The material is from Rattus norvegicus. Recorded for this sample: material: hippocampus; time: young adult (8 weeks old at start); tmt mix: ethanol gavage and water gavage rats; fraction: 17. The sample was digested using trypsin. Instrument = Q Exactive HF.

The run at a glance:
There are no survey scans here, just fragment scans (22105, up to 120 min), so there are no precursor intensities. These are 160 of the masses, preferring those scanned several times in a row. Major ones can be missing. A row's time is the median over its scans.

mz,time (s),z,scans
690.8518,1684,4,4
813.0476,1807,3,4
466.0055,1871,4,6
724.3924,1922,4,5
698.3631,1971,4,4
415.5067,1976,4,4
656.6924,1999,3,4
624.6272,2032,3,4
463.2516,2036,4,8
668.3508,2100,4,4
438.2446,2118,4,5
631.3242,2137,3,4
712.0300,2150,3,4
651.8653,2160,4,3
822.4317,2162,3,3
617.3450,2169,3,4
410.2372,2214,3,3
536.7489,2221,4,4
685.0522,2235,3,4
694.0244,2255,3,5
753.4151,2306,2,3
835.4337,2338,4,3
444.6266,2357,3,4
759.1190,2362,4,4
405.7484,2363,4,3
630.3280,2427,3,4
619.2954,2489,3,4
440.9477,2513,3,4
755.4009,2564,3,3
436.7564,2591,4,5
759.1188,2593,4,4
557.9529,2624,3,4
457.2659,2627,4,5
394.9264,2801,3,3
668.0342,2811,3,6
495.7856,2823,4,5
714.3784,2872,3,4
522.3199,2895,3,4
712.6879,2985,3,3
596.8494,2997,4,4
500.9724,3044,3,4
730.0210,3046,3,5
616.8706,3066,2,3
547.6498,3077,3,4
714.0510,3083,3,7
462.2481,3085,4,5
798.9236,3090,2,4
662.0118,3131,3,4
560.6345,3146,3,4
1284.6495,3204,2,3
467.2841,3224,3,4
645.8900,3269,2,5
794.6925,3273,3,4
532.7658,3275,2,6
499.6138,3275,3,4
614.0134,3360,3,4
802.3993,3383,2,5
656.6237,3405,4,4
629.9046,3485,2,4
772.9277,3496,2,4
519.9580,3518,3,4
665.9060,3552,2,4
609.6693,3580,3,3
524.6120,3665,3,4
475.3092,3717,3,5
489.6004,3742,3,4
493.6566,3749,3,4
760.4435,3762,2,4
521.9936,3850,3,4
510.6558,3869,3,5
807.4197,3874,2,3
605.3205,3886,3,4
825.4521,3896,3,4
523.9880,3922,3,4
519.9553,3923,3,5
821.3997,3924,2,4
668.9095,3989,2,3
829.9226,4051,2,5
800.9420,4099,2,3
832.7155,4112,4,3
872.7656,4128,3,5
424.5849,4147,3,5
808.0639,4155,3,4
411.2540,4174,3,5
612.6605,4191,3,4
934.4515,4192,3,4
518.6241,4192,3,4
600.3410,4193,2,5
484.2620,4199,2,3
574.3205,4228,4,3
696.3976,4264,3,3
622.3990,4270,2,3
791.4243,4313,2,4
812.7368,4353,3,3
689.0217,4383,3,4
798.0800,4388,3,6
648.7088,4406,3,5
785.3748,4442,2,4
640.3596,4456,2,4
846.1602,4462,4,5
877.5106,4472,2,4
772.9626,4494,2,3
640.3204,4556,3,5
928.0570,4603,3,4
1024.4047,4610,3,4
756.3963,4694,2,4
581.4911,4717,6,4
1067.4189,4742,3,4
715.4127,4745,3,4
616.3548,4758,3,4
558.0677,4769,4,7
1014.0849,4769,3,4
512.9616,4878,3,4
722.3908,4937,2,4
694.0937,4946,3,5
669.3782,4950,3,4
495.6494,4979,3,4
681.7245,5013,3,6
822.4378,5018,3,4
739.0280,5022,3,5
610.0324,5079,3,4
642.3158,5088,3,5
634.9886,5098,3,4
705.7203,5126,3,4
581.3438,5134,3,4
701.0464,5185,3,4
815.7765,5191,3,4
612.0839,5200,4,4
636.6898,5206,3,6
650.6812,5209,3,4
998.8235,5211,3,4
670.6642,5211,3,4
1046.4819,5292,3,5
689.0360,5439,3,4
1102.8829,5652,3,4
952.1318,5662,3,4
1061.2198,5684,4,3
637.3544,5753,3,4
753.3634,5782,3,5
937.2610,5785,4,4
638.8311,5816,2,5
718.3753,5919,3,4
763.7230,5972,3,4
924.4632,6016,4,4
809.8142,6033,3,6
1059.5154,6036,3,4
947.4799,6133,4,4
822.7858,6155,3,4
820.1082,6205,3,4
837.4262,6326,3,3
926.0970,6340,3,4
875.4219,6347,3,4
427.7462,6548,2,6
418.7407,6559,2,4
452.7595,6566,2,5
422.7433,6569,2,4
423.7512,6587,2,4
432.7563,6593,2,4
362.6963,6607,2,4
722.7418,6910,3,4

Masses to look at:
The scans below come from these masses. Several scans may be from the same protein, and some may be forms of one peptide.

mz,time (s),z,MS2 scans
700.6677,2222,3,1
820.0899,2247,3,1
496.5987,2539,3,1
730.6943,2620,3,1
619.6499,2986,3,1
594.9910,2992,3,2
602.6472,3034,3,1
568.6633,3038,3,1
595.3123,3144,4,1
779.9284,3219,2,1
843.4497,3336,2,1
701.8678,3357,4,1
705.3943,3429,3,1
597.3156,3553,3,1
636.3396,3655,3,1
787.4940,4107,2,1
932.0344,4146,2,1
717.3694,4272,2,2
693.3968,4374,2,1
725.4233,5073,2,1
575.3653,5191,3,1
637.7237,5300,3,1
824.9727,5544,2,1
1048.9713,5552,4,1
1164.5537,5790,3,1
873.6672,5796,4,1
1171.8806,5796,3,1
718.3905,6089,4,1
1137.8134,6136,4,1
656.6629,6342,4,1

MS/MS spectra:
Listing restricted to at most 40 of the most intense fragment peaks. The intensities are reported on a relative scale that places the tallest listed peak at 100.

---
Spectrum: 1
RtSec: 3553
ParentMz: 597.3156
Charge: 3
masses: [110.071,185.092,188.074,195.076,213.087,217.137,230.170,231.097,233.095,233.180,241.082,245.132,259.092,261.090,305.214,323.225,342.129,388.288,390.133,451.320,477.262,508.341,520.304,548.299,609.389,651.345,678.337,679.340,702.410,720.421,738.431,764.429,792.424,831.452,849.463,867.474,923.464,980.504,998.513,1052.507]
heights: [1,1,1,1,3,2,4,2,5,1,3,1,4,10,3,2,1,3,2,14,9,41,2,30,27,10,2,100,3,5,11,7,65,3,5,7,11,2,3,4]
What it could be:
1) [TMTpro]-GDAMIMEETGK[TMTpro]	very high
Matched peaks: 213.087 -> internal ET-H2O, 217.137 -> internal MI-CO, 231.097 -> internal ET, 233.095 -> internal ME-CO, 241.082 -> internal EE-H2O, 245.132 -> internal MI, 259.092 -> internal EE, 261.090 -> internal ME, 305.214 -> whole tag, 390.133 -> internal MEE, 451.320 -> y1, 477.262 -> b2, 508.341 -> y2, 520.304 -> a3, 548.299 -> b3, 609.389 -> y3, 651.345 -> a4, 679.340 -> b4, 720.421 -> y4-H2O, 738.431 -> y4, 764.429 -> a5, 792.424 -> b5, 849.463 -> y5-H2O, 867.474 -> y5, 923.464 -> b6, 980.504 -> y6-H2O, 998.513 -> y6, 1052.507 -> b7

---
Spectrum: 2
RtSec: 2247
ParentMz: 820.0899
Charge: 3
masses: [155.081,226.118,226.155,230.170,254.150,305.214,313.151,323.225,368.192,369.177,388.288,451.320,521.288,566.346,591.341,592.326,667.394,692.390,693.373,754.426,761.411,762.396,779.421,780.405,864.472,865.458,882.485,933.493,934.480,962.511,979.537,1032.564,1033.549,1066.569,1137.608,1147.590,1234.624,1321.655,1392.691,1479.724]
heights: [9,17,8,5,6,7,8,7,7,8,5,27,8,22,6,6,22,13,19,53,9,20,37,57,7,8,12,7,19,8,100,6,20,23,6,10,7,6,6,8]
What it could be:
1) [TMTpro]-TN[Deamidated]ATSPGVNSSASPQSTDK[TMTpro]	high
Matched peaks: 155.081 -> internal PG, 226.118 -> internal PQ, 254.150 -> internal PGV, 305.214 -> whole tag, 313.151 -> internal SPQ, 368.192 -> internal PGVN, 451.320 -> y1, 521.288 -> b2, 566.346 -> y2, 592.326 -> b3, 667.394 -> y3, 693.373 -> b4, 754.426 -> y4, 762.396 -> b5-H2O, 780.405 -> b5, 864.472 -> y5-H2O, 865.458 -> y5-NH3, 882.485 -> y5, 934.480 -> b7, 962.511 -> y6-NH3, 979.537 -> y6, 1033.549 -> b8, 1066.569 -> y7, 1137.608 -> y8, 1147.590 -> b9, 1234.624 -> b10, 1321.655 -> b11, 1392.691 -> b12, 1479.724 -> b13

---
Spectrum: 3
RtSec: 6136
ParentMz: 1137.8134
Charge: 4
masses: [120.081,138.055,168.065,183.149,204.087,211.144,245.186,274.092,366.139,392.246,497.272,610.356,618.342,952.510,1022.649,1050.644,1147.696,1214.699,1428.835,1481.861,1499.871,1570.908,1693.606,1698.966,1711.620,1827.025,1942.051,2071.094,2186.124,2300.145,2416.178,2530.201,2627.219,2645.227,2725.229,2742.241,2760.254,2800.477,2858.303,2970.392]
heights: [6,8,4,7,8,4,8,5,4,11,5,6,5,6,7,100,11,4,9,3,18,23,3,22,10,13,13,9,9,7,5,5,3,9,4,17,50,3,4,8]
What it could be:
1) [TMTpro]-SPEK[TMTpro]PPPSAAQQDEDDDDDDPLFSEPALSQISSSVLL	high
Matched peaks: 120.081 -> imm. F, 183.149 -> internal PL-CO, 211.144 -> internal PL, 245.186 -> y2, 392.246 -> b1, 497.272 -> internal PALSQ, 610.356 -> internal PALSQI, 618.342 -> b3, 1022.649 -> a4, 1050.644 -> b4, 1147.696 -> b5, 1214.699 -> y12, 1428.835 -> b8, 1481.861 -> b9-H2O, 1499.871 -> b9, 1570.908 -> b10, 1698.966 -> b11, 1827.025 -> b12, 1942.051 -> b13, 2071.094 -> b14, 2186.124 -> b15, 2416.178 -> b17, 2858.303 -> b21

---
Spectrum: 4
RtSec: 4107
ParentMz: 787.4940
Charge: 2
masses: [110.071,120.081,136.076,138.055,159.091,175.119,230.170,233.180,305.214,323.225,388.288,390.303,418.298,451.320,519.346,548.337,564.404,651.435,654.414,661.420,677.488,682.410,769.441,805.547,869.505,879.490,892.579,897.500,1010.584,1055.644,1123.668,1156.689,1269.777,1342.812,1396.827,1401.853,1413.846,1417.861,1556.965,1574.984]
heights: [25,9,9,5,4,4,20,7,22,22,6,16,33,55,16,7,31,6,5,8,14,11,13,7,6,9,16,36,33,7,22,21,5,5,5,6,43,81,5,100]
What it could be:
1) [TMTpro]-ITYSQIIK[TMTpro]	very high
Matched peaks: 136.076 -> imm. Y, 305.214 -> whole tag, 390.303 -> a1, 418.298 -> b1, 451.320 -> y1, 519.346 -> b2, 564.404 -> y2, 654.414 -> a3, 677.488 -> y3, 682.410 -> b3, 769.441 -> b4, 805.547 -> y4, 869.505 -> a5, 879.490 -> b5-H2O, 892.579 -> y5, 897.500 -> b5, 1010.584 -> b6, 1055.644 -> y6, 1123.668 -> b7, 1156.689 -> y7

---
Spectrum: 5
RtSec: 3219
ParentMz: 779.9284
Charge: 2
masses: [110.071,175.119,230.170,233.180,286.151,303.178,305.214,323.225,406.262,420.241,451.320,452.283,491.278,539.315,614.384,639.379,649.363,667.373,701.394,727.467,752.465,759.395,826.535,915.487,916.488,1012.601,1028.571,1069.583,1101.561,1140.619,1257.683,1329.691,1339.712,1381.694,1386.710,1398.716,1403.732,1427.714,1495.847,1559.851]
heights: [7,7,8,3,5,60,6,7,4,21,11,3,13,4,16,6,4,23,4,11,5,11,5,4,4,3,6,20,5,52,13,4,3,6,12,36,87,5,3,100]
What it could be:
1) [TMTpro]-DAPGNVGLLDQR	very high
Matched peaks: 175.119 -> y1, 286.151 -> y2-NH3, 303.178 -> y2, 305.214 -> whole tag, 420.241 -> b1, 491.278 -> b2, 701.394 -> y6, 759.395 -> b5, 915.487 -> b7, 916.488 -> b7 iso1, 1028.571 -> b8

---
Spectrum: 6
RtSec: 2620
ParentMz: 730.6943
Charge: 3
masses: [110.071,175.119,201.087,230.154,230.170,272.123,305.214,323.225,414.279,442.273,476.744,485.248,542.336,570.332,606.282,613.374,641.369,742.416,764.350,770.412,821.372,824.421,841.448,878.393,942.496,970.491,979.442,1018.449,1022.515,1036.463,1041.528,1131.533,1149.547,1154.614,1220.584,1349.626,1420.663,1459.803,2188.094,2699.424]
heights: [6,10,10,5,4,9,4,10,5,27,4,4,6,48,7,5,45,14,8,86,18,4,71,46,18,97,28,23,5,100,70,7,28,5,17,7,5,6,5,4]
What it could be:
1) [TMTpro]-HQAEAEALGTGGGTWMNR	very high
Matched peaks: 110.071 -> imm. H, 175.119 -> y1, 201.087 -> internal AE, 272.123 -> internal AEA, 305.214 -> whole tag, 414.279 -> a1, 442.273 -> b1, 476.744 -> b6-H2O^2, 542.336 -> a2, 570.332 -> b2, 606.282 -> y4, 613.374 -> a3, 641.369 -> b3, 742.416 -> a4, 764.350 -> y6, 770.412 -> b4, 821.372 -> y7, 824.421 -> b5-NH3, 841.448 -> b5, 878.393 -> y8, 942.496 -> a6, 970.491 -> b6, 979.442 -> y9, 1018.449 -> y10-H2O, 1036.463 -> y10, 1041.528 -> b7, 1131.533 -> y11-H2O, 1149.547 -> y11, 1154.614 -> b8, 1220.584 -> y12, 1349.626 -> y13, 1420.663 -> y14

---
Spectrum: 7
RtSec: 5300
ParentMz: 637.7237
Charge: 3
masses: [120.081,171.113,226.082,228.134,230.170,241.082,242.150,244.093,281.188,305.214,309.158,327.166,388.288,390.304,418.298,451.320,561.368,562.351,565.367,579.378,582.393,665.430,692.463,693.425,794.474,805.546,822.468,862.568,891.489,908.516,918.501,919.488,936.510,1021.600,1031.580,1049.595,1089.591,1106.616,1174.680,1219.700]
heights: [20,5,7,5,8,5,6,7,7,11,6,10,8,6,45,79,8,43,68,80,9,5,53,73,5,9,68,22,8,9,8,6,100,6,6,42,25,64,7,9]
What it could be:
1) [TMTpro]-LFQENLGLLQK[TMTpro]	very high
Matched peaks: 120.081 -> imm. F, 171.113 -> internal LG, 226.082 -> internal EN-H2O, 228.134 -> internal NL, 242.150 -> internal LQ, 244.093 -> internal EN, 305.214 -> whole tag, 390.304 -> a1, 418.298 -> b1, 451.320 -> y1, 561.368 -> y2-H2O, 562.351 -> y2-NH3, 565.367 -> b2, 579.378 -> y2, 665.430 -> a3, 692.463 -> y3, 693.425 -> b3, 794.474 -> a4, 805.546 -> y4, 822.468 -> b4, 862.568 -> y5, 908.516 -> a5, 918.501 -> b5-H2O, 919.488 -> b5-NH3, 936.510 -> b5, 1021.600 -> a6, 1031.580 -> b6-H2O, 1049.595 -> b6, 1089.591 -> b7-NH3, 1106.616 -> b7, 1219.700 -> b8

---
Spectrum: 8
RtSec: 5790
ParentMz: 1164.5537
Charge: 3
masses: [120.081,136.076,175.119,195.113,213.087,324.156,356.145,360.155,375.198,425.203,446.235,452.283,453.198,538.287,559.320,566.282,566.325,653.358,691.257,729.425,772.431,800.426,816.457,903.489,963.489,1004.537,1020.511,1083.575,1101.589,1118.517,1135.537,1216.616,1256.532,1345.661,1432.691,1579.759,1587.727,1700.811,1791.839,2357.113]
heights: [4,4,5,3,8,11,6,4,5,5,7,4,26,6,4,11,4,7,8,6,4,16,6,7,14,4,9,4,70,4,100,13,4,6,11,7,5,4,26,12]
What it could be:
1) [TMTpro]-FNSFYGDPPEELPDFSEDPTSSGLLAAER	very high
Matched peaks: 120.081 -> imm. F, 136.076 -> imm. Y, 175.119 -> y1, 195.113 -> internal PP, 213.087 -> internal DP, 324.156 -> internal PPE, 356.145 -> internal PEE, 360.155 -> internal PDF, 375.198 -> y3, 446.235 -> y4, 452.283 -> b1, 453.198 -> internal PPEE, 559.320 -> y5, 566.282 -> internal PPEEL, 566.325 -> b2, 653.358 -> b3, 691.257 -> internal PDFSED, 729.425 -> y7, 772.431 -> a4, 800.426 -> b4, 816.457 -> y8, 903.489 -> y9, 963.489 -> b5, 1004.537 -> y10, 1020.511 -> b6, 1083.575 -> y11-H2O, 1101.589 -> y11, 1118.517 -> b7-NH3, 1135.537 -> b7, 1216.616 -> y12, 1345.661 -> y13, 1432.691 -> y14, 1579.759 -> y15, 1587.727 -> b11, 1700.811 -> b12, 1791.839 -> y17, 2357.113 -> y22

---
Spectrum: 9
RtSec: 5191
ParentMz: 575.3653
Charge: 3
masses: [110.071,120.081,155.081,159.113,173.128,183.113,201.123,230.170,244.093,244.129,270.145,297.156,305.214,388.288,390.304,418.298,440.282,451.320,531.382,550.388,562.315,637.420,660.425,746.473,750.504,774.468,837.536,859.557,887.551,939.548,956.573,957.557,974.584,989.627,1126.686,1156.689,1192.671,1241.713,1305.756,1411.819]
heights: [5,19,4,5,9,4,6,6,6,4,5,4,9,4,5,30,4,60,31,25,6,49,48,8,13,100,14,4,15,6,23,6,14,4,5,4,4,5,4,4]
What it could be:
1) [TMTpro]-ILENISLSVK[TMTpro]	very high
Matched peaks: 173.128 -> internal IS-CO, 183.113 -> internal IS-H2O, 201.123 -> internal IS, 244.093 -> internal EN, 305.214 -> whole tag, 390.304 -> a1, 418.298 -> b1, 451.320 -> y1, 531.382 -> b2, 550.388 -> y2, 637.420 -> y3, 660.425 -> b3, 746.473 -> a4, 750.504 -> y4, 774.468 -> b4, 837.536 -> y5, 859.557 -> a5, 887.551 -> b5, 956.573 -> b6-H2O, 957.557 -> b6-NH3, 974.584 -> b6, 1156.689 -> b8-H2O

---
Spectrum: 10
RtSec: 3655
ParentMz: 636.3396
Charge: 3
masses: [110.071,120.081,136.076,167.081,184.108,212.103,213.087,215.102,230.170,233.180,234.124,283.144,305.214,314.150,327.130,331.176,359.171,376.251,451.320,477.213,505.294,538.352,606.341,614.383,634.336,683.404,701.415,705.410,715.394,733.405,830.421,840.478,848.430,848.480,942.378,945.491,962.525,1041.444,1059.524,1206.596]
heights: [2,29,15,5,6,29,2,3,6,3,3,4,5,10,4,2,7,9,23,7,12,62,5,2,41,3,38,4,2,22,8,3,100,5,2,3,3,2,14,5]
What it could be:
1) [TMTpro]-AEEVDPNFYSK[TMTpro]	very high
Matched peaks: 120.081 -> imm. F, 136.076 -> imm. Y, 184.108 -> internal PN-CO, 212.103 -> internal PN, 213.087 -> internal DP, 215.102 -> internal VD, 305.214 -> whole tag, 327.130 -> internal DPN, 359.171 -> internal PNF, 376.251 -> b1, 451.320 -> y1, 505.294 -> b2, 538.352 -> y2, 606.341 -> a3, 634.336 -> b3, 683.404 -> y3-H2O, 701.415 -> y3, 705.410 -> a4, 715.394 -> b4-H2O, 733.405 -> b4, 830.421 -> b5-H2O, 848.430 -> b5, 848.480 -> y4, 945.491 -> b6, 962.525 -> y5, 1059.524 -> b7, 1206.596 -> b8

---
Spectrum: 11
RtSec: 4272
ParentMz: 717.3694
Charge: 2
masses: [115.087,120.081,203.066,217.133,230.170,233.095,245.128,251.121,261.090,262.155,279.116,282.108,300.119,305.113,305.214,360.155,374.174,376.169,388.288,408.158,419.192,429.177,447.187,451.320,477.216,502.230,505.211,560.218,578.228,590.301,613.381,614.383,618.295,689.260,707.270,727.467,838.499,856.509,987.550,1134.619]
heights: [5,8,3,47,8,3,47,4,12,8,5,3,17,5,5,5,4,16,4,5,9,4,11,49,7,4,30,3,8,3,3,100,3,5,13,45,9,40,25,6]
What it could be:
1) SDPFMEIYK[TMTpro]	very high
Matched peaks: 120.081 -> imm. F, 203.066 -> b2, 217.133 -> internal PF-CO, 233.095 -> internal ME-CO, 245.128 -> internal PF, 251.121 -> internal FM-CO, 261.090 -> internal ME, 279.116 -> internal FM, 282.108 -> b3-H2O, 300.119 -> b3, 305.214 -> whole tag, 360.155 -> internal DPF, 374.174 -> internal MEI, 376.169 -> internal PFM, 408.158 -> internal FME, 419.192 -> a4, 429.177 -> b4-H2O, 447.187 -> b4, 451.320 -> y1, 505.211 -> internal PFME, 560.218 -> b5-H2O, 578.228 -> b5, 614.383 -> y2, 618.295 -> internal PFMEI, 689.260 -> b6-H2O, 707.270 -> b6, 727.467 -> y3, 838.499 -> y4-H2O, 856.509 -> y4, 987.550 -> y5, 1134.619 -> y6

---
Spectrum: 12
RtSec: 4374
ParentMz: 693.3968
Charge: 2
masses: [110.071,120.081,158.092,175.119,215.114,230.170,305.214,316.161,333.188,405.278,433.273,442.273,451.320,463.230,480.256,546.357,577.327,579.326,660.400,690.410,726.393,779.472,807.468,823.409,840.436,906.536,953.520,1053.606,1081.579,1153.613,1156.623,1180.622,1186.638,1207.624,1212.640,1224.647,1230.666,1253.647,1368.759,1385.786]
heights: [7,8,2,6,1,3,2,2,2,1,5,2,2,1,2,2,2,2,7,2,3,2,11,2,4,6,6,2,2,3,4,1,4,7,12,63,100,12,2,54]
What it could be:
1) [TMTpro]-QLNFVFTGR	very high
Matched peaks: 120.081 -> imm. F, 158.092 -> y1-NH3, 175.119 -> y1, 215.114 -> y2-NH3, 305.214 -> whole tag, 316.161 -> y3-NH3, 333.188 -> y3, 405.278 -> a1, 433.273 -> b1, 463.230 -> y4-NH3, 480.256 -> y4, 546.357 -> b2, 579.326 -> y5, 660.400 -> b3, 726.393 -> y6, 779.472 -> a4, 807.468 -> b4, 823.409 -> y7-NH3, 840.436 -> y7, 906.536 -> b5, 953.520 -> y8, 1053.606 -> b6, 1385.786 -> precursor

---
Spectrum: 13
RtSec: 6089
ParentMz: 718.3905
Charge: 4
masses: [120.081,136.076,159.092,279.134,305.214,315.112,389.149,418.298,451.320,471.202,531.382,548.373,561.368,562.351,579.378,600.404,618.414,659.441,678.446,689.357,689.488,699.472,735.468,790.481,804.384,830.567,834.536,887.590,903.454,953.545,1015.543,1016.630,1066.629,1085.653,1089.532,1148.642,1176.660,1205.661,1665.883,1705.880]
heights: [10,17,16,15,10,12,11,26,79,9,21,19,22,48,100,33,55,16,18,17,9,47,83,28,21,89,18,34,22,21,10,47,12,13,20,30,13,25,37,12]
What it could be:
1) [TMTpro]-ILSVIGEC[Carbamidomethyl]LDNFGPGC[Carbamidomethyl]VGVQK[TMTpro]	very high
Matched peaks: 120.081 -> imm. F, 305.214 -> whole tag, 315.112 -> internal PGC[Carbamidomethyl], 389.149 -> internal C[Carbamidomethyl]LD, 418.298 -> b1, 451.320 -> y1, 471.202 -> internal PGC[Carbamidomethyl]VG, 531.382 -> b2, 561.368 -> y2-H2O, 562.351 -> y2-NH3, 579.378 -> y2, 600.404 -> b3-H2O, 618.414 -> b3, 678.446 -> y3, 699.472 -> b4-H2O, 735.468 -> y4, 830.567 -> b5, 834.536 -> y5, 887.590 -> b6, 1016.630 -> b7, 1148.642 -> y8, 1176.660 -> b8, 1205.661 -> y9, 1665.883 -> b12, 1705.880 -> b13-NH3

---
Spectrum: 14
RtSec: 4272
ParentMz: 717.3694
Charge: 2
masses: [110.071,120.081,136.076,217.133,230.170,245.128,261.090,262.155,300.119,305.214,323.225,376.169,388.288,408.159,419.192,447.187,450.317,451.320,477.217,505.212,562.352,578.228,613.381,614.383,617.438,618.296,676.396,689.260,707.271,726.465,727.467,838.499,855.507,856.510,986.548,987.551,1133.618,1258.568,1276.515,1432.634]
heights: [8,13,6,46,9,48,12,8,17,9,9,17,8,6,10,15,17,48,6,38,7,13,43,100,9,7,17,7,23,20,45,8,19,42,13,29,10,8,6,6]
The same precursor as scan 11 and at about the same time. Shared peaks include that scan's b4, b5, b6, y1, y2, y3, y4 and y5.
What it could be:
1) SDPFMEIYK[TMTpro]	very high
Matched peaks: 120.081 -> imm. F, 136.076 -> imm. Y, 217.133 -> internal PF-CO, 245.128 -> internal PF, 261.090 -> internal ME, 300.119 -> b3, 305.214 -> whole tag, 376.169 -> internal PFM, 408.159 -> internal FME, 419.192 -> a4, 447.187 -> b4, 451.320 -> y1, 505.212 -> internal PFME, 578.228 -> b5, 614.383 -> y2, 618.296 -> internal PFMEI, 689.260 -> b6-H2O, 707.271 -> b6, 727.467 -> y3, 838.499 -> y4-H2O, 856.510 -> y4, 987.551 -> y5

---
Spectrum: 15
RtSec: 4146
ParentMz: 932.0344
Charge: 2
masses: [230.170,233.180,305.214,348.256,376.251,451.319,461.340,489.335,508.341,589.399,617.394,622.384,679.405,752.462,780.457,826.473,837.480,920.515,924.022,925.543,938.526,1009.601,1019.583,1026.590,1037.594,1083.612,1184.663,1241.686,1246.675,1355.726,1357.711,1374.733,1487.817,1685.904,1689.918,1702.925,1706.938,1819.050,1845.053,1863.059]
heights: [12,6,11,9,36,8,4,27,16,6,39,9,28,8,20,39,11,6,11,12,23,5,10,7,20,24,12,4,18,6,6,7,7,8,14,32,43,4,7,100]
What it could be:
1) [TMTpro]-ALQYGTVFGNGK[TMTpro]	very high
Matched peaks: 305.214 -> whole tag, 348.256 -> a1, 376.251 -> b1, 451.319 -> y1, 461.340 -> a2, 489.335 -> b2, 508.341 -> y2, 589.399 -> a3, 617.394 -> b3, 622.384 -> y3, 679.405 -> y4, 752.462 -> a4, 780.457 -> b4, 826.473 -> y5, 837.480 -> b5, 920.515 -> b6-H2O, 925.543 -> y6, 938.526 -> b6, 1009.601 -> a7, 1019.583 -> b7-H2O, 1026.590 -> y7, 1037.594 -> b7, 1083.612 -> y8, 1184.663 -> b8, 1241.686 -> b9, 1246.675 -> y9, 1355.726 -> b10, 1357.711 -> y10-NH3, 1374.733 -> y10, 1487.817 -> y11, 1863.059 -> precursor

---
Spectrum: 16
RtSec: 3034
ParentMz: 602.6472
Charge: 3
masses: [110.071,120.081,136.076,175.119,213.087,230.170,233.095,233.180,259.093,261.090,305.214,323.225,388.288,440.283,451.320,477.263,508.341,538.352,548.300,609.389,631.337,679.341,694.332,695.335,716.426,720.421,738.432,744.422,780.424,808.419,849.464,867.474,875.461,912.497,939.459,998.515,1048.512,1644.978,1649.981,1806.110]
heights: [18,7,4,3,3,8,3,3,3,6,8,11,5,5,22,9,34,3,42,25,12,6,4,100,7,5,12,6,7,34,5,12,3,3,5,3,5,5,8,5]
Against scan 1, the neutral mass is about 15.99 Da heavier. Recurring here: that scan's b2, b3, y1, y2, y3, y4, y5 and y6. Moved by the same mass: scan 1's b4 to 695.335, b5 to 808.419, b6 to 939.459.
What it could be:
1) [TMTpro]-GDAM[Oxidation]IMEETGK[TMTpro]	very high
Matched peaks: 233.095 -> internal ME-CO, 259.093 -> internal EE, 261.090 -> internal ME, 305.214 -> whole tag, 451.320 -> y1, 477.263 -> b2, 508.341 -> y2, 548.300 -> b3, 609.389 -> y3, 631.337 -> b4-CH4SO, 695.335 -> b4, 720.421 -> y4-H2O, 738.432 -> y4, 744.422 -> b5-CH4SO, 780.424 -> a5, 808.419 -> b5, 849.464 -> y5-H2O, 867.474 -> y5, 875.461 -> b6-CH4SO, 939.459 -> b6, 998.515 -> y6

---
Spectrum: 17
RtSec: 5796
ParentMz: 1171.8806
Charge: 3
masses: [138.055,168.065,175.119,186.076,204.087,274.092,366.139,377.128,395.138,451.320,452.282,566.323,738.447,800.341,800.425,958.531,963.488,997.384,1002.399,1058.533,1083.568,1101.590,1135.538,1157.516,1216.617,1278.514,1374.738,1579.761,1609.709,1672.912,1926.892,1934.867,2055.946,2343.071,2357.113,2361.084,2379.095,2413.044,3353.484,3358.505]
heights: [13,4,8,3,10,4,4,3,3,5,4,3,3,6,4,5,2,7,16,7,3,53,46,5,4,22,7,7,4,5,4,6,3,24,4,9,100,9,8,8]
What it could be:
1) [TMTpro]-FNSFYGDPPEELPDFSEDPTSSGLLAAER plus a sodium ion in place of a proton (+21.982 Da), site not determined	low
Matched peaks: 175.119 -> y1, 452.282 -> b1, 566.323 -> b2, 800.425 -> b4, 963.488 -> b5, 1101.590 -> y11, 1135.538 -> b7, 1216.617 -> y12, 1579.761 -> y15, 1609.709 -> b11, 1934.867 -> b14, 2055.946 -> y19, 2361.084 -> y22-H2O, 2379.095 -> y22, 2413.044 -> b18

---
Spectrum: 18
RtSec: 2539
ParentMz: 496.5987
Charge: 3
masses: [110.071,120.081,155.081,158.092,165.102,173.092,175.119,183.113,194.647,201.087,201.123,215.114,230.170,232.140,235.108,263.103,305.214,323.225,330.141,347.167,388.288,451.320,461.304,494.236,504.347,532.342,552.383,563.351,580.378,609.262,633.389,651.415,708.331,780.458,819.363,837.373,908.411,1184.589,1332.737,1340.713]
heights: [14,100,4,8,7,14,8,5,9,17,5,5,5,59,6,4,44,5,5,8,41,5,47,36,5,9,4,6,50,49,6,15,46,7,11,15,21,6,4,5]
What it could be:
1) FK[TMTpro]AEVDFDGR	very high
Matched peaks: 120.081 -> imm. F, 158.092 -> y1-NH3, 173.092 -> internal AE-CO, 175.119 -> y1, 201.087 -> internal AE, 215.114 -> y2-NH3, 232.140 -> y2, 235.108 -> internal DF-CO, 263.103 -> internal DF, 305.214 -> whole tag, 330.141 -> y3-NH3, 347.167 -> y3, 494.236 -> y4, 504.347 -> internal K[TMTpro]A, 552.383 -> a2, 563.351 -> b2-NH3, 580.378 -> b2, 609.262 -> y5, 633.389 -> internal K[TMTpro]AE, 651.415 -> b3, 708.331 -> y6, 780.458 -> b4, 819.363 -> y7-H2O, 837.373 -> y7, 908.411 -> y8, 1340.713 -> y9

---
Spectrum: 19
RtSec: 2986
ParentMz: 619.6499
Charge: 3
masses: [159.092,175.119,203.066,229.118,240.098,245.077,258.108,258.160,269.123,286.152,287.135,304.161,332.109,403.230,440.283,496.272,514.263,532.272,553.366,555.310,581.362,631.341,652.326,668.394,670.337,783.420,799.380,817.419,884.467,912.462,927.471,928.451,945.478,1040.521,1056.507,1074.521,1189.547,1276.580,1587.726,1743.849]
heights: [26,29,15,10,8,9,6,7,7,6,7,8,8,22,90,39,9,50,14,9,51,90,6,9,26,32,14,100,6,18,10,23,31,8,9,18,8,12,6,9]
What it could be:
1) [TMTpro]-LYSDEQWVEVER	very high
Matched peaks: 159.092 -> imm. W, 175.119 -> y1, 203.066 -> internal SD, 229.118 -> internal VE, 240.098 -> internal EQ-H2O, 245.077 -> internal DE, 258.108 -> internal EQ, 286.152 -> y2-H2O, 287.135 -> y2-NH3, 304.161 -> y2, 332.109 -> internal SDE, 403.230 -> y3, 514.263 -> y4-H2O, 532.272 -> y4, 553.366 -> a2, 581.362 -> b2, 631.341 -> y5, 668.394 -> b3, 783.420 -> b4, 817.419 -> y6, 884.467 -> a5, 912.462 -> b5, 927.471 -> y7-H2O, 928.451 -> y7-NH3, 945.478 -> y7, 1040.521 -> b6, 1056.507 -> y8-H2O, 1074.521 -> y8, 1189.547 -> y9, 1276.580 -> y10

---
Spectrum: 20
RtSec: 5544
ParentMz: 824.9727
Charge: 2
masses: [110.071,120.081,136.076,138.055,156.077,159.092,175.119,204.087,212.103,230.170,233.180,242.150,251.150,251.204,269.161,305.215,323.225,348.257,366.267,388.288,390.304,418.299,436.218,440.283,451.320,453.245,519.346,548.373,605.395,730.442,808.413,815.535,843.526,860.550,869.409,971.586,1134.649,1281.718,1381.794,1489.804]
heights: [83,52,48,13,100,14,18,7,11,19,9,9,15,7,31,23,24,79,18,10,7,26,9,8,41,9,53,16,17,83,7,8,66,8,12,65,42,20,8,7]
What it could be:
1) [TMTpro]-LTPNLQYFVLH	very high
Matched peaks: 110.071 -> imm. H, 120.081 -> imm. F, 136.076 -> imm. Y, 156.077 -> y1, 212.103 -> internal PN, 242.150 -> internal LQ, 251.150 -> y2-H2O, 269.161 -> y2, 305.215 -> whole tag, 390.304 -> a1, 418.299 -> b1, 453.245 -> internal PNLQ, 519.346 -> b2, 730.442 -> b4, 815.535 -> a5, 843.526 -> b5, 971.586 -> b6, 1134.649 -> b7, 1281.718 -> b8

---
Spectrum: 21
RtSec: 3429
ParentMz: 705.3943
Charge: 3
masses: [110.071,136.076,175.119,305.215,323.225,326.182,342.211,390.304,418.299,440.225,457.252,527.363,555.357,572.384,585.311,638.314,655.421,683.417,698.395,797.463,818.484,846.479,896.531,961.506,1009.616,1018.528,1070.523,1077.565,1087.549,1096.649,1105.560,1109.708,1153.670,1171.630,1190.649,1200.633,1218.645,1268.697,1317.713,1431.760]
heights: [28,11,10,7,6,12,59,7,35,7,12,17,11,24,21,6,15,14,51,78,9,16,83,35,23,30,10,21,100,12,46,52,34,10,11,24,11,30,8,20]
What it could be:
1) [TMTpro]-LHQYDGSIVVIQNPAR	very high
Matched peaks: 110.071 -> imm. H, 136.076 -> imm. Y, 175.119 -> y1, 305.215 -> whole tag, 326.182 -> y3-NH3, 342.211 -> b3^2, 390.304 -> a1, 418.299 -> b1, 440.225 -> y4-NH3, 457.252 -> y4, 527.363 -> a2, 555.357 -> b2, 585.311 -> y5, 655.421 -> a3, 683.417 -> b3, 698.395 -> y6, 797.463 -> y7, 818.484 -> a4, 846.479 -> b4, 896.531 -> y8, 961.506 -> b5, 1009.616 -> y9, 1018.528 -> b6, 1077.565 -> a7, 1087.549 -> b7-H2O, 1096.649 -> y10, 1105.560 -> b7, 1153.670 -> y11, 1190.649 -> a8, 1200.633 -> b8-H2O, 1218.645 -> b8, 1268.697 -> y12, 1317.713 -> b9, 1431.760 -> y13

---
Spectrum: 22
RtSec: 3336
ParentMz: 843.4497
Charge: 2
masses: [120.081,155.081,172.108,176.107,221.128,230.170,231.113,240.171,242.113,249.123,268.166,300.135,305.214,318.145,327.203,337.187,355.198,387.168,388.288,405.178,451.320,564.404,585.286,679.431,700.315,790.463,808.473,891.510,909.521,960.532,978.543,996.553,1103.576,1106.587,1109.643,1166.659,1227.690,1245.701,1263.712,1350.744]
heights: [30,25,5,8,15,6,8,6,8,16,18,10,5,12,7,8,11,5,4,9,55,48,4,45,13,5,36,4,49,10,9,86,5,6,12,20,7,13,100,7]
What it could be:
1) FTSSPGLSTEDLK[TMTpro]	very high
Matched peaks: 120.081 -> imm. F, 155.081 -> internal PG, 221.128 -> a2, 231.113 -> b2-H2O, 242.113 -> internal SPG, 249.123 -> b2, 268.166 -> internal PGL, 305.214 -> whole tag, 318.145 -> b3-H2O, 355.198 -> internal SPGL, 405.178 -> b4-H2O, 451.320 -> y1, 564.404 -> y2, 585.286 -> internal PGLSTE, 679.431 -> y3, 790.463 -> y4-H2O, 808.473 -> y4, 891.510 -> y5-H2O, 909.521 -> y5, 978.543 -> y6-H2O, 996.553 -> y6, 1109.643 -> y7, 1166.659 -> y8, 1245.701 -> y9-H2O, 1263.712 -> y9, 1350.744 -> y10

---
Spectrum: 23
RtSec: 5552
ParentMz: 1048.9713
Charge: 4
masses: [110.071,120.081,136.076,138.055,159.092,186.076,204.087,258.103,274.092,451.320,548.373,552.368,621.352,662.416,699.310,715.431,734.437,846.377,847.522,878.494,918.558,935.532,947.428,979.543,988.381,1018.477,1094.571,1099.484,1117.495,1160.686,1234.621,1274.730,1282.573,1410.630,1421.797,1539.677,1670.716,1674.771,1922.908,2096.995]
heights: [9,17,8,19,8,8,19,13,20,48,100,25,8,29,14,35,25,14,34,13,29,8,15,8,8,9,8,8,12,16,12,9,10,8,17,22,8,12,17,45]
What it could be:
1) HDFIGEFTSTFQEMQEGTANP[Oxidation]GQEMQWDC[Carbamidomethyl]INPK[TMTpro]	low
2) HDFIGEFTSTFQEMQEGTANPGQEM[Oxidation]QWDC[Carbamidomethyl]INPK[TMTpro]	very low
3) HDFIGEFTSTFQEMQEGTANPGQEMQW[Oxidation]DC[Carbamidomethyl]INPK[TMTpro]	very low
The peaks do not settle the modification site.
Matched peaks, assuming the first: 110.071 -> imm. H, 120.081 -> imm. F, 159.092 -> imm. W, 451.320 -> y1, 548.373 -> y2, 662.416 -> y3, 699.310 -> b6, 846.377 -> b7, 935.532 -> y5, 947.428 -> b8, 1117.495 -> b10-H2O, 1282.573 -> b11, 1410.630 -> b12, 1539.677 -> b13, 1670.716 -> b14, 1922.908 -> y13

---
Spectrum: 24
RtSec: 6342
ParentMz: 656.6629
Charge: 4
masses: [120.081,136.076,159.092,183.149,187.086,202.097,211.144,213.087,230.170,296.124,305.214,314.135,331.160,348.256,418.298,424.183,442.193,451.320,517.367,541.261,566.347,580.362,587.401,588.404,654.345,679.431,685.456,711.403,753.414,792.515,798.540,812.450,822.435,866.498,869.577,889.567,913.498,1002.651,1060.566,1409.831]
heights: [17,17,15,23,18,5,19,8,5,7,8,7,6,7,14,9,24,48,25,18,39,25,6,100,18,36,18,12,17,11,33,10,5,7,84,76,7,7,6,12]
What it could be:
1) [TMTpro]-LVAPLAPDTQVLVIPLLDK[TMTpro]	very high
Matched peaks: 183.149 -> internal PL-CO, 211.144 -> internal PL, 213.087 -> internal PD, 296.124 -> internal PDT-H2O, 305.214 -> whole tag, 314.135 -> internal PDT, 418.298 -> b1, 442.193 -> internal PDTQ, 451.320 -> y1, 517.367 -> b2, 541.261 -> internal PDTQV, 566.347 -> y2, 588.404 -> b3, 654.345 -> internal PDTQVL, 679.431 -> y3, 685.456 -> b4, 792.515 -> y4, 798.540 -> b5, 869.577 -> b6, 889.567 -> y5, 1002.651 -> y6, 1409.831 -> b11

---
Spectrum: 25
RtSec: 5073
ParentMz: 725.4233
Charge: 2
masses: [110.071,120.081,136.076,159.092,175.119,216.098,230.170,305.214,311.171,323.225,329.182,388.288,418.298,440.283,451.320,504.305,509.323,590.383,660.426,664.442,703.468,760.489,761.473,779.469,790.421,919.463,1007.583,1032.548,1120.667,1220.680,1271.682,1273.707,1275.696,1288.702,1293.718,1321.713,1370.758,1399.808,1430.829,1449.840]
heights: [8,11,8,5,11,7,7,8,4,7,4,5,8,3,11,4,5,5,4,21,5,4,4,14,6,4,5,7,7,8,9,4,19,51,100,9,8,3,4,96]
What it could be:
1) [TMTpro]-LIETLSQWR	high
Matched peaks: 159.092 -> imm. W, 175.119 -> y1, 305.214 -> whole tag, 418.298 -> b1, 660.426 -> b3, 761.473 -> b4, 790.421 -> y6, 919.463 -> y7, 1032.548 -> y8, 1449.840 -> precursor

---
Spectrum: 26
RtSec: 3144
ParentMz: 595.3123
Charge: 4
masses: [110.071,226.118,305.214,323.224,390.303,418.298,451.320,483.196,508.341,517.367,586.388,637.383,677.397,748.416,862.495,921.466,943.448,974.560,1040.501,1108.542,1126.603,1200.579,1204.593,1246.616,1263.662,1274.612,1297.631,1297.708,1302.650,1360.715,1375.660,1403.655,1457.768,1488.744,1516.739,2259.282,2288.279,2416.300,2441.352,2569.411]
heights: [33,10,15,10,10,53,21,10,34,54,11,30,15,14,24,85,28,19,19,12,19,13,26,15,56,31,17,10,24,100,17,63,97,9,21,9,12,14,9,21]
What it could be:
1) [TMTpro]-LVC[Carbamidomethyl]EDPPHELPQEGK[TMTpro] with a sodium ion in place of a proton (+21.982 Da) (unlocalised)	high
Matched peaks: 110.071 -> imm. H, 226.118 -> internal PQ, 305.214 -> whole tag, 390.303 -> a1, 418.298 -> b1, 451.320 -> y1, 483.196 -> internal PPHE[Cation:Na], 508.341 -> y2, 517.367 -> b2, 637.383 -> y3, 677.397 -> b3, 748.416 -> y4-NH3, 862.495 -> y5, 921.466 -> b5, 1126.603 -> y7, 1263.662 -> y8, 1360.715 -> y9, 1375.660 -> a9, 1403.655 -> b9, 1457.768 -> y10, 1488.744 -> a10, 1516.739 -> b10

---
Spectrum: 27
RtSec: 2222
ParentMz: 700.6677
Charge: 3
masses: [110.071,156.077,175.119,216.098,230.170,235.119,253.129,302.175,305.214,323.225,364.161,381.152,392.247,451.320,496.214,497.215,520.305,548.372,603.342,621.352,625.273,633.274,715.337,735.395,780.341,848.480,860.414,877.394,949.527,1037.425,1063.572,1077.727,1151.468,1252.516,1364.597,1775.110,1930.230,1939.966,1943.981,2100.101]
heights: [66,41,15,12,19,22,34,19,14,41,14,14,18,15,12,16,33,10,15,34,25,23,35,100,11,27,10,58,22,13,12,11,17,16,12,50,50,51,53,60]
What it could be:
1) [TMTpro]-SQTNLTNC[Carbamidomethyl]PFHDQPH	very high
Matched peaks: 110.071 -> imm. H, 156.077 -> y1, 216.098 -> internal TN, 235.119 -> y2-H2O, 253.129 -> y2, 305.214 -> whole tag, 364.161 -> y3-NH3, 381.152 -> internal HDQ, 392.247 -> b1, 496.214 -> y4, 497.215 -> internal PFHD, 520.305 -> b2, 603.342 -> b3-H2O, 621.352 -> b3, 625.273 -> internal PFHDQ, 633.274 -> y5, 735.395 -> b4, 780.341 -> y6, 848.480 -> b5, 860.414 -> b12^2, 877.394 -> y7, 949.527 -> b6, 1037.425 -> y8, 1063.572 -> b7, 1151.468 -> y9, 1252.516 -> y10

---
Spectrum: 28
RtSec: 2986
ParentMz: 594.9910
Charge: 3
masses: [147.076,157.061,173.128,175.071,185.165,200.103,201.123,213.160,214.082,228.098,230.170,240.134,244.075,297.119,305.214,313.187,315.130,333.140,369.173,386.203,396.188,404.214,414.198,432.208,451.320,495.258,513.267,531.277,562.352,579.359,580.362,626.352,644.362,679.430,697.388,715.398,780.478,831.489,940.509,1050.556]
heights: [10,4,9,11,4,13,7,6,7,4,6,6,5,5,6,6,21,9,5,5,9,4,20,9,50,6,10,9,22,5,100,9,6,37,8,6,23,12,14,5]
What it could be:
1) SSGTVVLAQC[Carbamidomethyl]TVEK[TMTpro]	very high
Matched peaks: 147.076 -> a2, 157.061 -> b2-H2O, 173.128 -> internal TV-CO, 175.071 -> b2, 185.165 -> internal VL-CO, 200.103 -> internal AQ, 201.123 -> internal TV, 213.160 -> internal VL, 214.082 -> b3-H2O, 305.214 -> whole tag, 313.187 -> internal LAQ, 315.130 -> b4-H2O, 333.140 -> b4, 404.214 -> a5, 414.198 -> b5-H2O, 432.208 -> b5, 451.320 -> y1, 513.267 -> b6-H2O, 531.277 -> b6, 562.352 -> y2-H2O, 580.362 -> y2, 626.352 -> b7-H2O, 644.362 -> b7, 679.430 -> y3, 697.388 -> b8-H2O, 715.398 -> b8, 780.478 -> y4, 940.509 -> y5, 1050.556 -> y6-H2O

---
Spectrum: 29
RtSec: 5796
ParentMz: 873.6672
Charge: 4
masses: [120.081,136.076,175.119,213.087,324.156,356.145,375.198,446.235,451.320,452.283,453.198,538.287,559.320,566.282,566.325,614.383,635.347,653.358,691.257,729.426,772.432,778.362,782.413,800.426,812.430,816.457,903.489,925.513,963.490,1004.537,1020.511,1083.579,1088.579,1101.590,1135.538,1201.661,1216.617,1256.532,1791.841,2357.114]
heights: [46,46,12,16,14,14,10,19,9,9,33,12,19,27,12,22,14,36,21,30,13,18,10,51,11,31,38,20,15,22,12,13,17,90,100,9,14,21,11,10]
Same neutral mass as scan 8, at another charge and at about the same time. Shared peaks include scan 8's y7, y8, y9, y10, y11, y12, y17 and y22.
What it could be:
1) [TMTpro]-FNSFYGDPPEELPDFSEDPTSSGLLAAER	very high
Matched peaks: 120.081 -> imm. F, 136.076 -> imm. Y, 175.119 -> y1, 213.087 -> internal DP, 324.156 -> internal PPE, 356.145 -> internal PEE, 375.198 -> y3, 446.235 -> y4, 452.283 -> b1, 453.198 -> internal PPEE, 559.320 -> y5, 566.282 -> internal PPEEL, 566.325 -> b2, 635.347 -> b3-H2O, 653.358 -> b3, 691.257 -> internal PDFSED, 729.426 -> y7, 772.432 -> a4, 782.413 -> b4-H2O, 800.426 -> b4, 816.457 -> y8, 903.489 -> y9, 963.490 -> b5, 1004.537 -> y10, 1020.511 -> b6, 1083.579 -> y11-H2O, 1101.590 -> y11, 1135.538 -> b7, 1216.617 -> y12, 1791.841 -> y17, 2357.114 -> y22

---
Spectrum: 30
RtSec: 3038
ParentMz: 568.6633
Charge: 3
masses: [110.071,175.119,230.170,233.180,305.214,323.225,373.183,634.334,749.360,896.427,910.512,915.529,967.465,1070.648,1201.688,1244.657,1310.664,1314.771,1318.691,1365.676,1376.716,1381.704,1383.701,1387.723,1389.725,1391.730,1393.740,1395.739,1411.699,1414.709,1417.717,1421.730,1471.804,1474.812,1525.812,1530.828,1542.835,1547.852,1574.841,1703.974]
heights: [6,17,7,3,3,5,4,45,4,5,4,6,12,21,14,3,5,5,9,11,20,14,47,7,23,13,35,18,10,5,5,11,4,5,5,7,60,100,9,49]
What it could be:
1) [TMTpro]-K[TMTpro]AFDMISQR	very high
Matched peaks: 175.119 -> y1, 305.214 -> whole tag, 373.183 -> y3-NH3, 634.334 -> y5, 749.360 -> y6, 896.427 -> y7, 967.465 -> y8, 1070.648 -> b4, 1201.688 -> b5, 1314.771 -> b6, 1703.974 -> precursor

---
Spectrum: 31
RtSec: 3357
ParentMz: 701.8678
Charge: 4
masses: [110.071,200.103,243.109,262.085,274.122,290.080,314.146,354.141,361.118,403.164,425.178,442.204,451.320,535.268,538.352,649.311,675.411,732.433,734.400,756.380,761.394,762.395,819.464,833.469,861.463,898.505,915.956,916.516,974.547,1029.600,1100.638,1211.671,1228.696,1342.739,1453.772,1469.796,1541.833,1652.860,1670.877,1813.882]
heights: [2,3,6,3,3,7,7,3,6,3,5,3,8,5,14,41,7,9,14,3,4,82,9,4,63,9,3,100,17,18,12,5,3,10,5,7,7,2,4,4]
What it could be:
1) [TMTpro]-DDGGIVIC[Carbamidomethyl]EAQNQALPSGHSK[TMTpro]	very high
Matched peaks: 110.071 -> imm. H, 200.103 -> internal AQ, 243.109 -> internal QN, 262.085 -> internal C[Carbamidomethyl]E-CO, 274.122 -> internal IC[Carbamidomethyl], 290.080 -> internal C[Carbamidomethyl]E, 314.146 -> internal AQN, 361.118 -> internal C[Carbamidomethyl]EA, 403.164 -> internal IC[Carbamidomethyl]E, 442.204 -> internal AQNQ, 451.320 -> y1, 535.268 -> b2, 538.352 -> y2, 649.311 -> b4, 675.411 -> y3, 732.433 -> y4, 734.400 -> a5, 762.395 -> b5, 819.464 -> y5, 833.469 -> a6, 861.463 -> b6, 898.505 -> y6-H2O, 915.956 -> y14^2, 916.516 -> y6, 974.547 -> b7, 1029.600 -> y7, 1100.638 -> y8, 1211.671 -> y9-NH3, 1228.696 -> y9, 1342.739 -> y10, 1453.772 -> y11-NH3, 1541.833 -> y12, 1652.860 -> y13-H2O, 1670.877 -> y13, 1813.882 -> y14-NH3

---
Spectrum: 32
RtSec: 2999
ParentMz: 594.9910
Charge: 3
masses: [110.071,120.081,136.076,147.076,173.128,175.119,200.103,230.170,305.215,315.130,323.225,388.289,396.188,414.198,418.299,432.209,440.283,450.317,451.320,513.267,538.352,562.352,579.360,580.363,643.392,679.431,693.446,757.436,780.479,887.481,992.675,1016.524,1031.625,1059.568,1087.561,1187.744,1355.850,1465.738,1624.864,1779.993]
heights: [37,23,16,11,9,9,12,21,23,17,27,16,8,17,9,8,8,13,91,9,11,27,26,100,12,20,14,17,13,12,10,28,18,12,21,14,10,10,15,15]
The same precursor as scan 28 and at about the same time. Recurring here: scan 28's b5, y1, y2, y3 and y4.
What it could be:
1) SSGTVVLAQC[Carbamidomethyl]TVEK[TMTpro]	high
Matched peaks: 147.076 -> a2, 305.215 -> whole tag, 315.130 -> b4-H2O, 414.198 -> b5-H2O, 432.209 -> b5, 451.320 -> y1, 513.267 -> b6-H2O, 562.352 -> y2-H2O, 580.363 -> y2, 679.431 -> y3, 780.479 -> y4

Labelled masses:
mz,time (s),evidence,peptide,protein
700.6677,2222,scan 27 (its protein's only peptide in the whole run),[TMTpro]-SQTNLTNC[Carbamidomethyl]PFHDQPH,Cst3 (rests on one peptide)
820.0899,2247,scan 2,[TMTpro]-TN[Deamidated]ATSPGVNSSASPQSTDK[TMTpro],Srgap2
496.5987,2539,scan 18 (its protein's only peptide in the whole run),FK[TMTpro]AEVDFDGR,Slc30a9 (rests on one peptide)
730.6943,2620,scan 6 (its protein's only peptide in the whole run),[TMTpro]-HQAEAEALGTGGGTWMNR,Safb2 (rests on one peptide)
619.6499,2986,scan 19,[TMTpro]-LYSDEQWVEVER,Cpne6
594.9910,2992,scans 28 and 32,SSGTVVLAQC[Carbamidomethyl]TVEK[TMTpro],Cpne6
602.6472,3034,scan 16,[TMTpro]-GDAM[Oxidation]IMEETGK[TMTpro],Pa2g4
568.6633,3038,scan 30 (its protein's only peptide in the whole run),[TMTpro]-K[TMTpro]AFDMISQR,Gipc1 (rests on one peptide)
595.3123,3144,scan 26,[TMTpro]-LVC[Carbamidomethyl]EDPPHELPQEGK[TMTpro] with a sodium ion in place of a proton (+21.982 Da); the site is not settled,Pde2a
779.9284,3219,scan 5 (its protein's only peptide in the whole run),[TMTpro]-DAPGNVGLLDQR,Ache (rests on one peptide)
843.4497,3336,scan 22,FTSSPGLSTEDLK[TMTpro],Cask
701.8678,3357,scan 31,[TMTpro]-DDGGIVIC[Carbamidomethyl]EAQNQALPSGHSK[TMTpro],Cadm4
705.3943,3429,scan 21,[TMTpro]-LHQYDGSIVVIQNPAR,Cadm4
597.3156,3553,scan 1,[TMTpro]-GDAMIMEETGK[TMTpro],Pa2g4
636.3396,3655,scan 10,[TMTpro]-AEEVDPNFYSK[TMTpro],Rmdn1
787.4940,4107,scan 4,[TMTpro]-ITYSQIIK[TMTpro],Chm
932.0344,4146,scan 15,[TMTpro]-ALQYGTVFGNGK[TMTpro],Atp8a1
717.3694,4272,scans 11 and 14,SDPFMEIYK[TMTpro],Cpne6
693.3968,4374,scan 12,[TMTpro]-QLNFVFTGR,Atp8a1
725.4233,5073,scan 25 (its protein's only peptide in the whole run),[TMTpro]-LIETLSQWR,Camta2 (rests on one peptide)
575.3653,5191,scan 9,[TMTpro]-ILENISLSVK[TMTpro],Plekhm2
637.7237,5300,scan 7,[TMTpro]-LFQENLGLLQK[TMTpro],Plekhm2
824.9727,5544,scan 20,[TMTpro]-LTPNLQYFVLH,Chm
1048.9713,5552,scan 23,HDFIGEFTSTFQEMQEGTANP[Oxidation]GQEMQWDC[Carbamidomethyl]INPK[TMTpro] (site uncertain),Cpne6
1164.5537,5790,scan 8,[TMTpro]-FNSFYGDPPEELPDFSEDPTSSGLLAAER,Cask
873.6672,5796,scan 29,[TMTpro]-FNSFYGDPPEELPDFSEDPTSSGLLAAER,Cask
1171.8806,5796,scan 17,"[TMTpro]-FNSFYGDPPEELPDFSEDPTSSGLLAAER, carrying a sodium ion in place of a proton (+21.982 Da) at an undetermined site (only a guess)","Cask, if the peptide is right"
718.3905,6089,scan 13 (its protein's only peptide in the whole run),[TMTpro]-ILSVIGEC[Carbamidomethyl]LDNFGPGC[Carbamidomethyl]VGVQK[TMTpro],Mtpap (rests on one peptide)
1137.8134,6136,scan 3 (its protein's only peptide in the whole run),[TMTpro]-SPEK[TMTpro]PPPSAAQQDEDDDDDDPLFSEPALSQISSSVLL,C19h1orf198 (rests on one peptide)
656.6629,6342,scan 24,[TMTpro]-LVAPLAPDTQVLVIPLLDK[TMTpro],Pde2a

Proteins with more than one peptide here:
- Scans 4 and 20: 2 peptides of Rab proteins geranylgeranyltransferase component A (Chm, G3V607). These scans cover residues 212-219 and 326-336 of its 650 residues.
- Scans 7 and 9: 2 peptides of Pleckstrin homology domain-containing family M member 2 (Plekhm2, D4A932). These scans cover residues 10-19 and 112-122 of its 1031 residues.
- Scans 8, 22 and 29: 2 peptides of Peripheral plasma membrane protein CASK (Cask, Q62915). These scans cover residues 48-60 and 317-345 of its 909 residues. Scan 17 may belong here too.
- Scans 11, 14, 19, 23, 28 and 32: 4 peptides of Copine-6 (Cpne6, A6KH05). These scans cover residues 48-59, 172-180, 236-268 and 278-291 of its 557 residues.
- Scans 12 and 15: 2 peptides of Phospholipid-transporting ATPase (Atp8a1, A6JDA0). These scans cover residues 502-510 and 886-897 of its 1088 residues.
- Scans 21 and 31: 2 peptides of Cell adhesion molecule 4 (Cadm4, Q1WIM1). These scans cover residues 46-61 and 192-212 of its 388 residues.
- Scans 24 and 26: 2 peptides of cGMP-dependent 3',5'-cyclic phosphodiesterase (Pde2a, Q01062). These scans cover residues 83-97 and 126-144 of its 928 residues.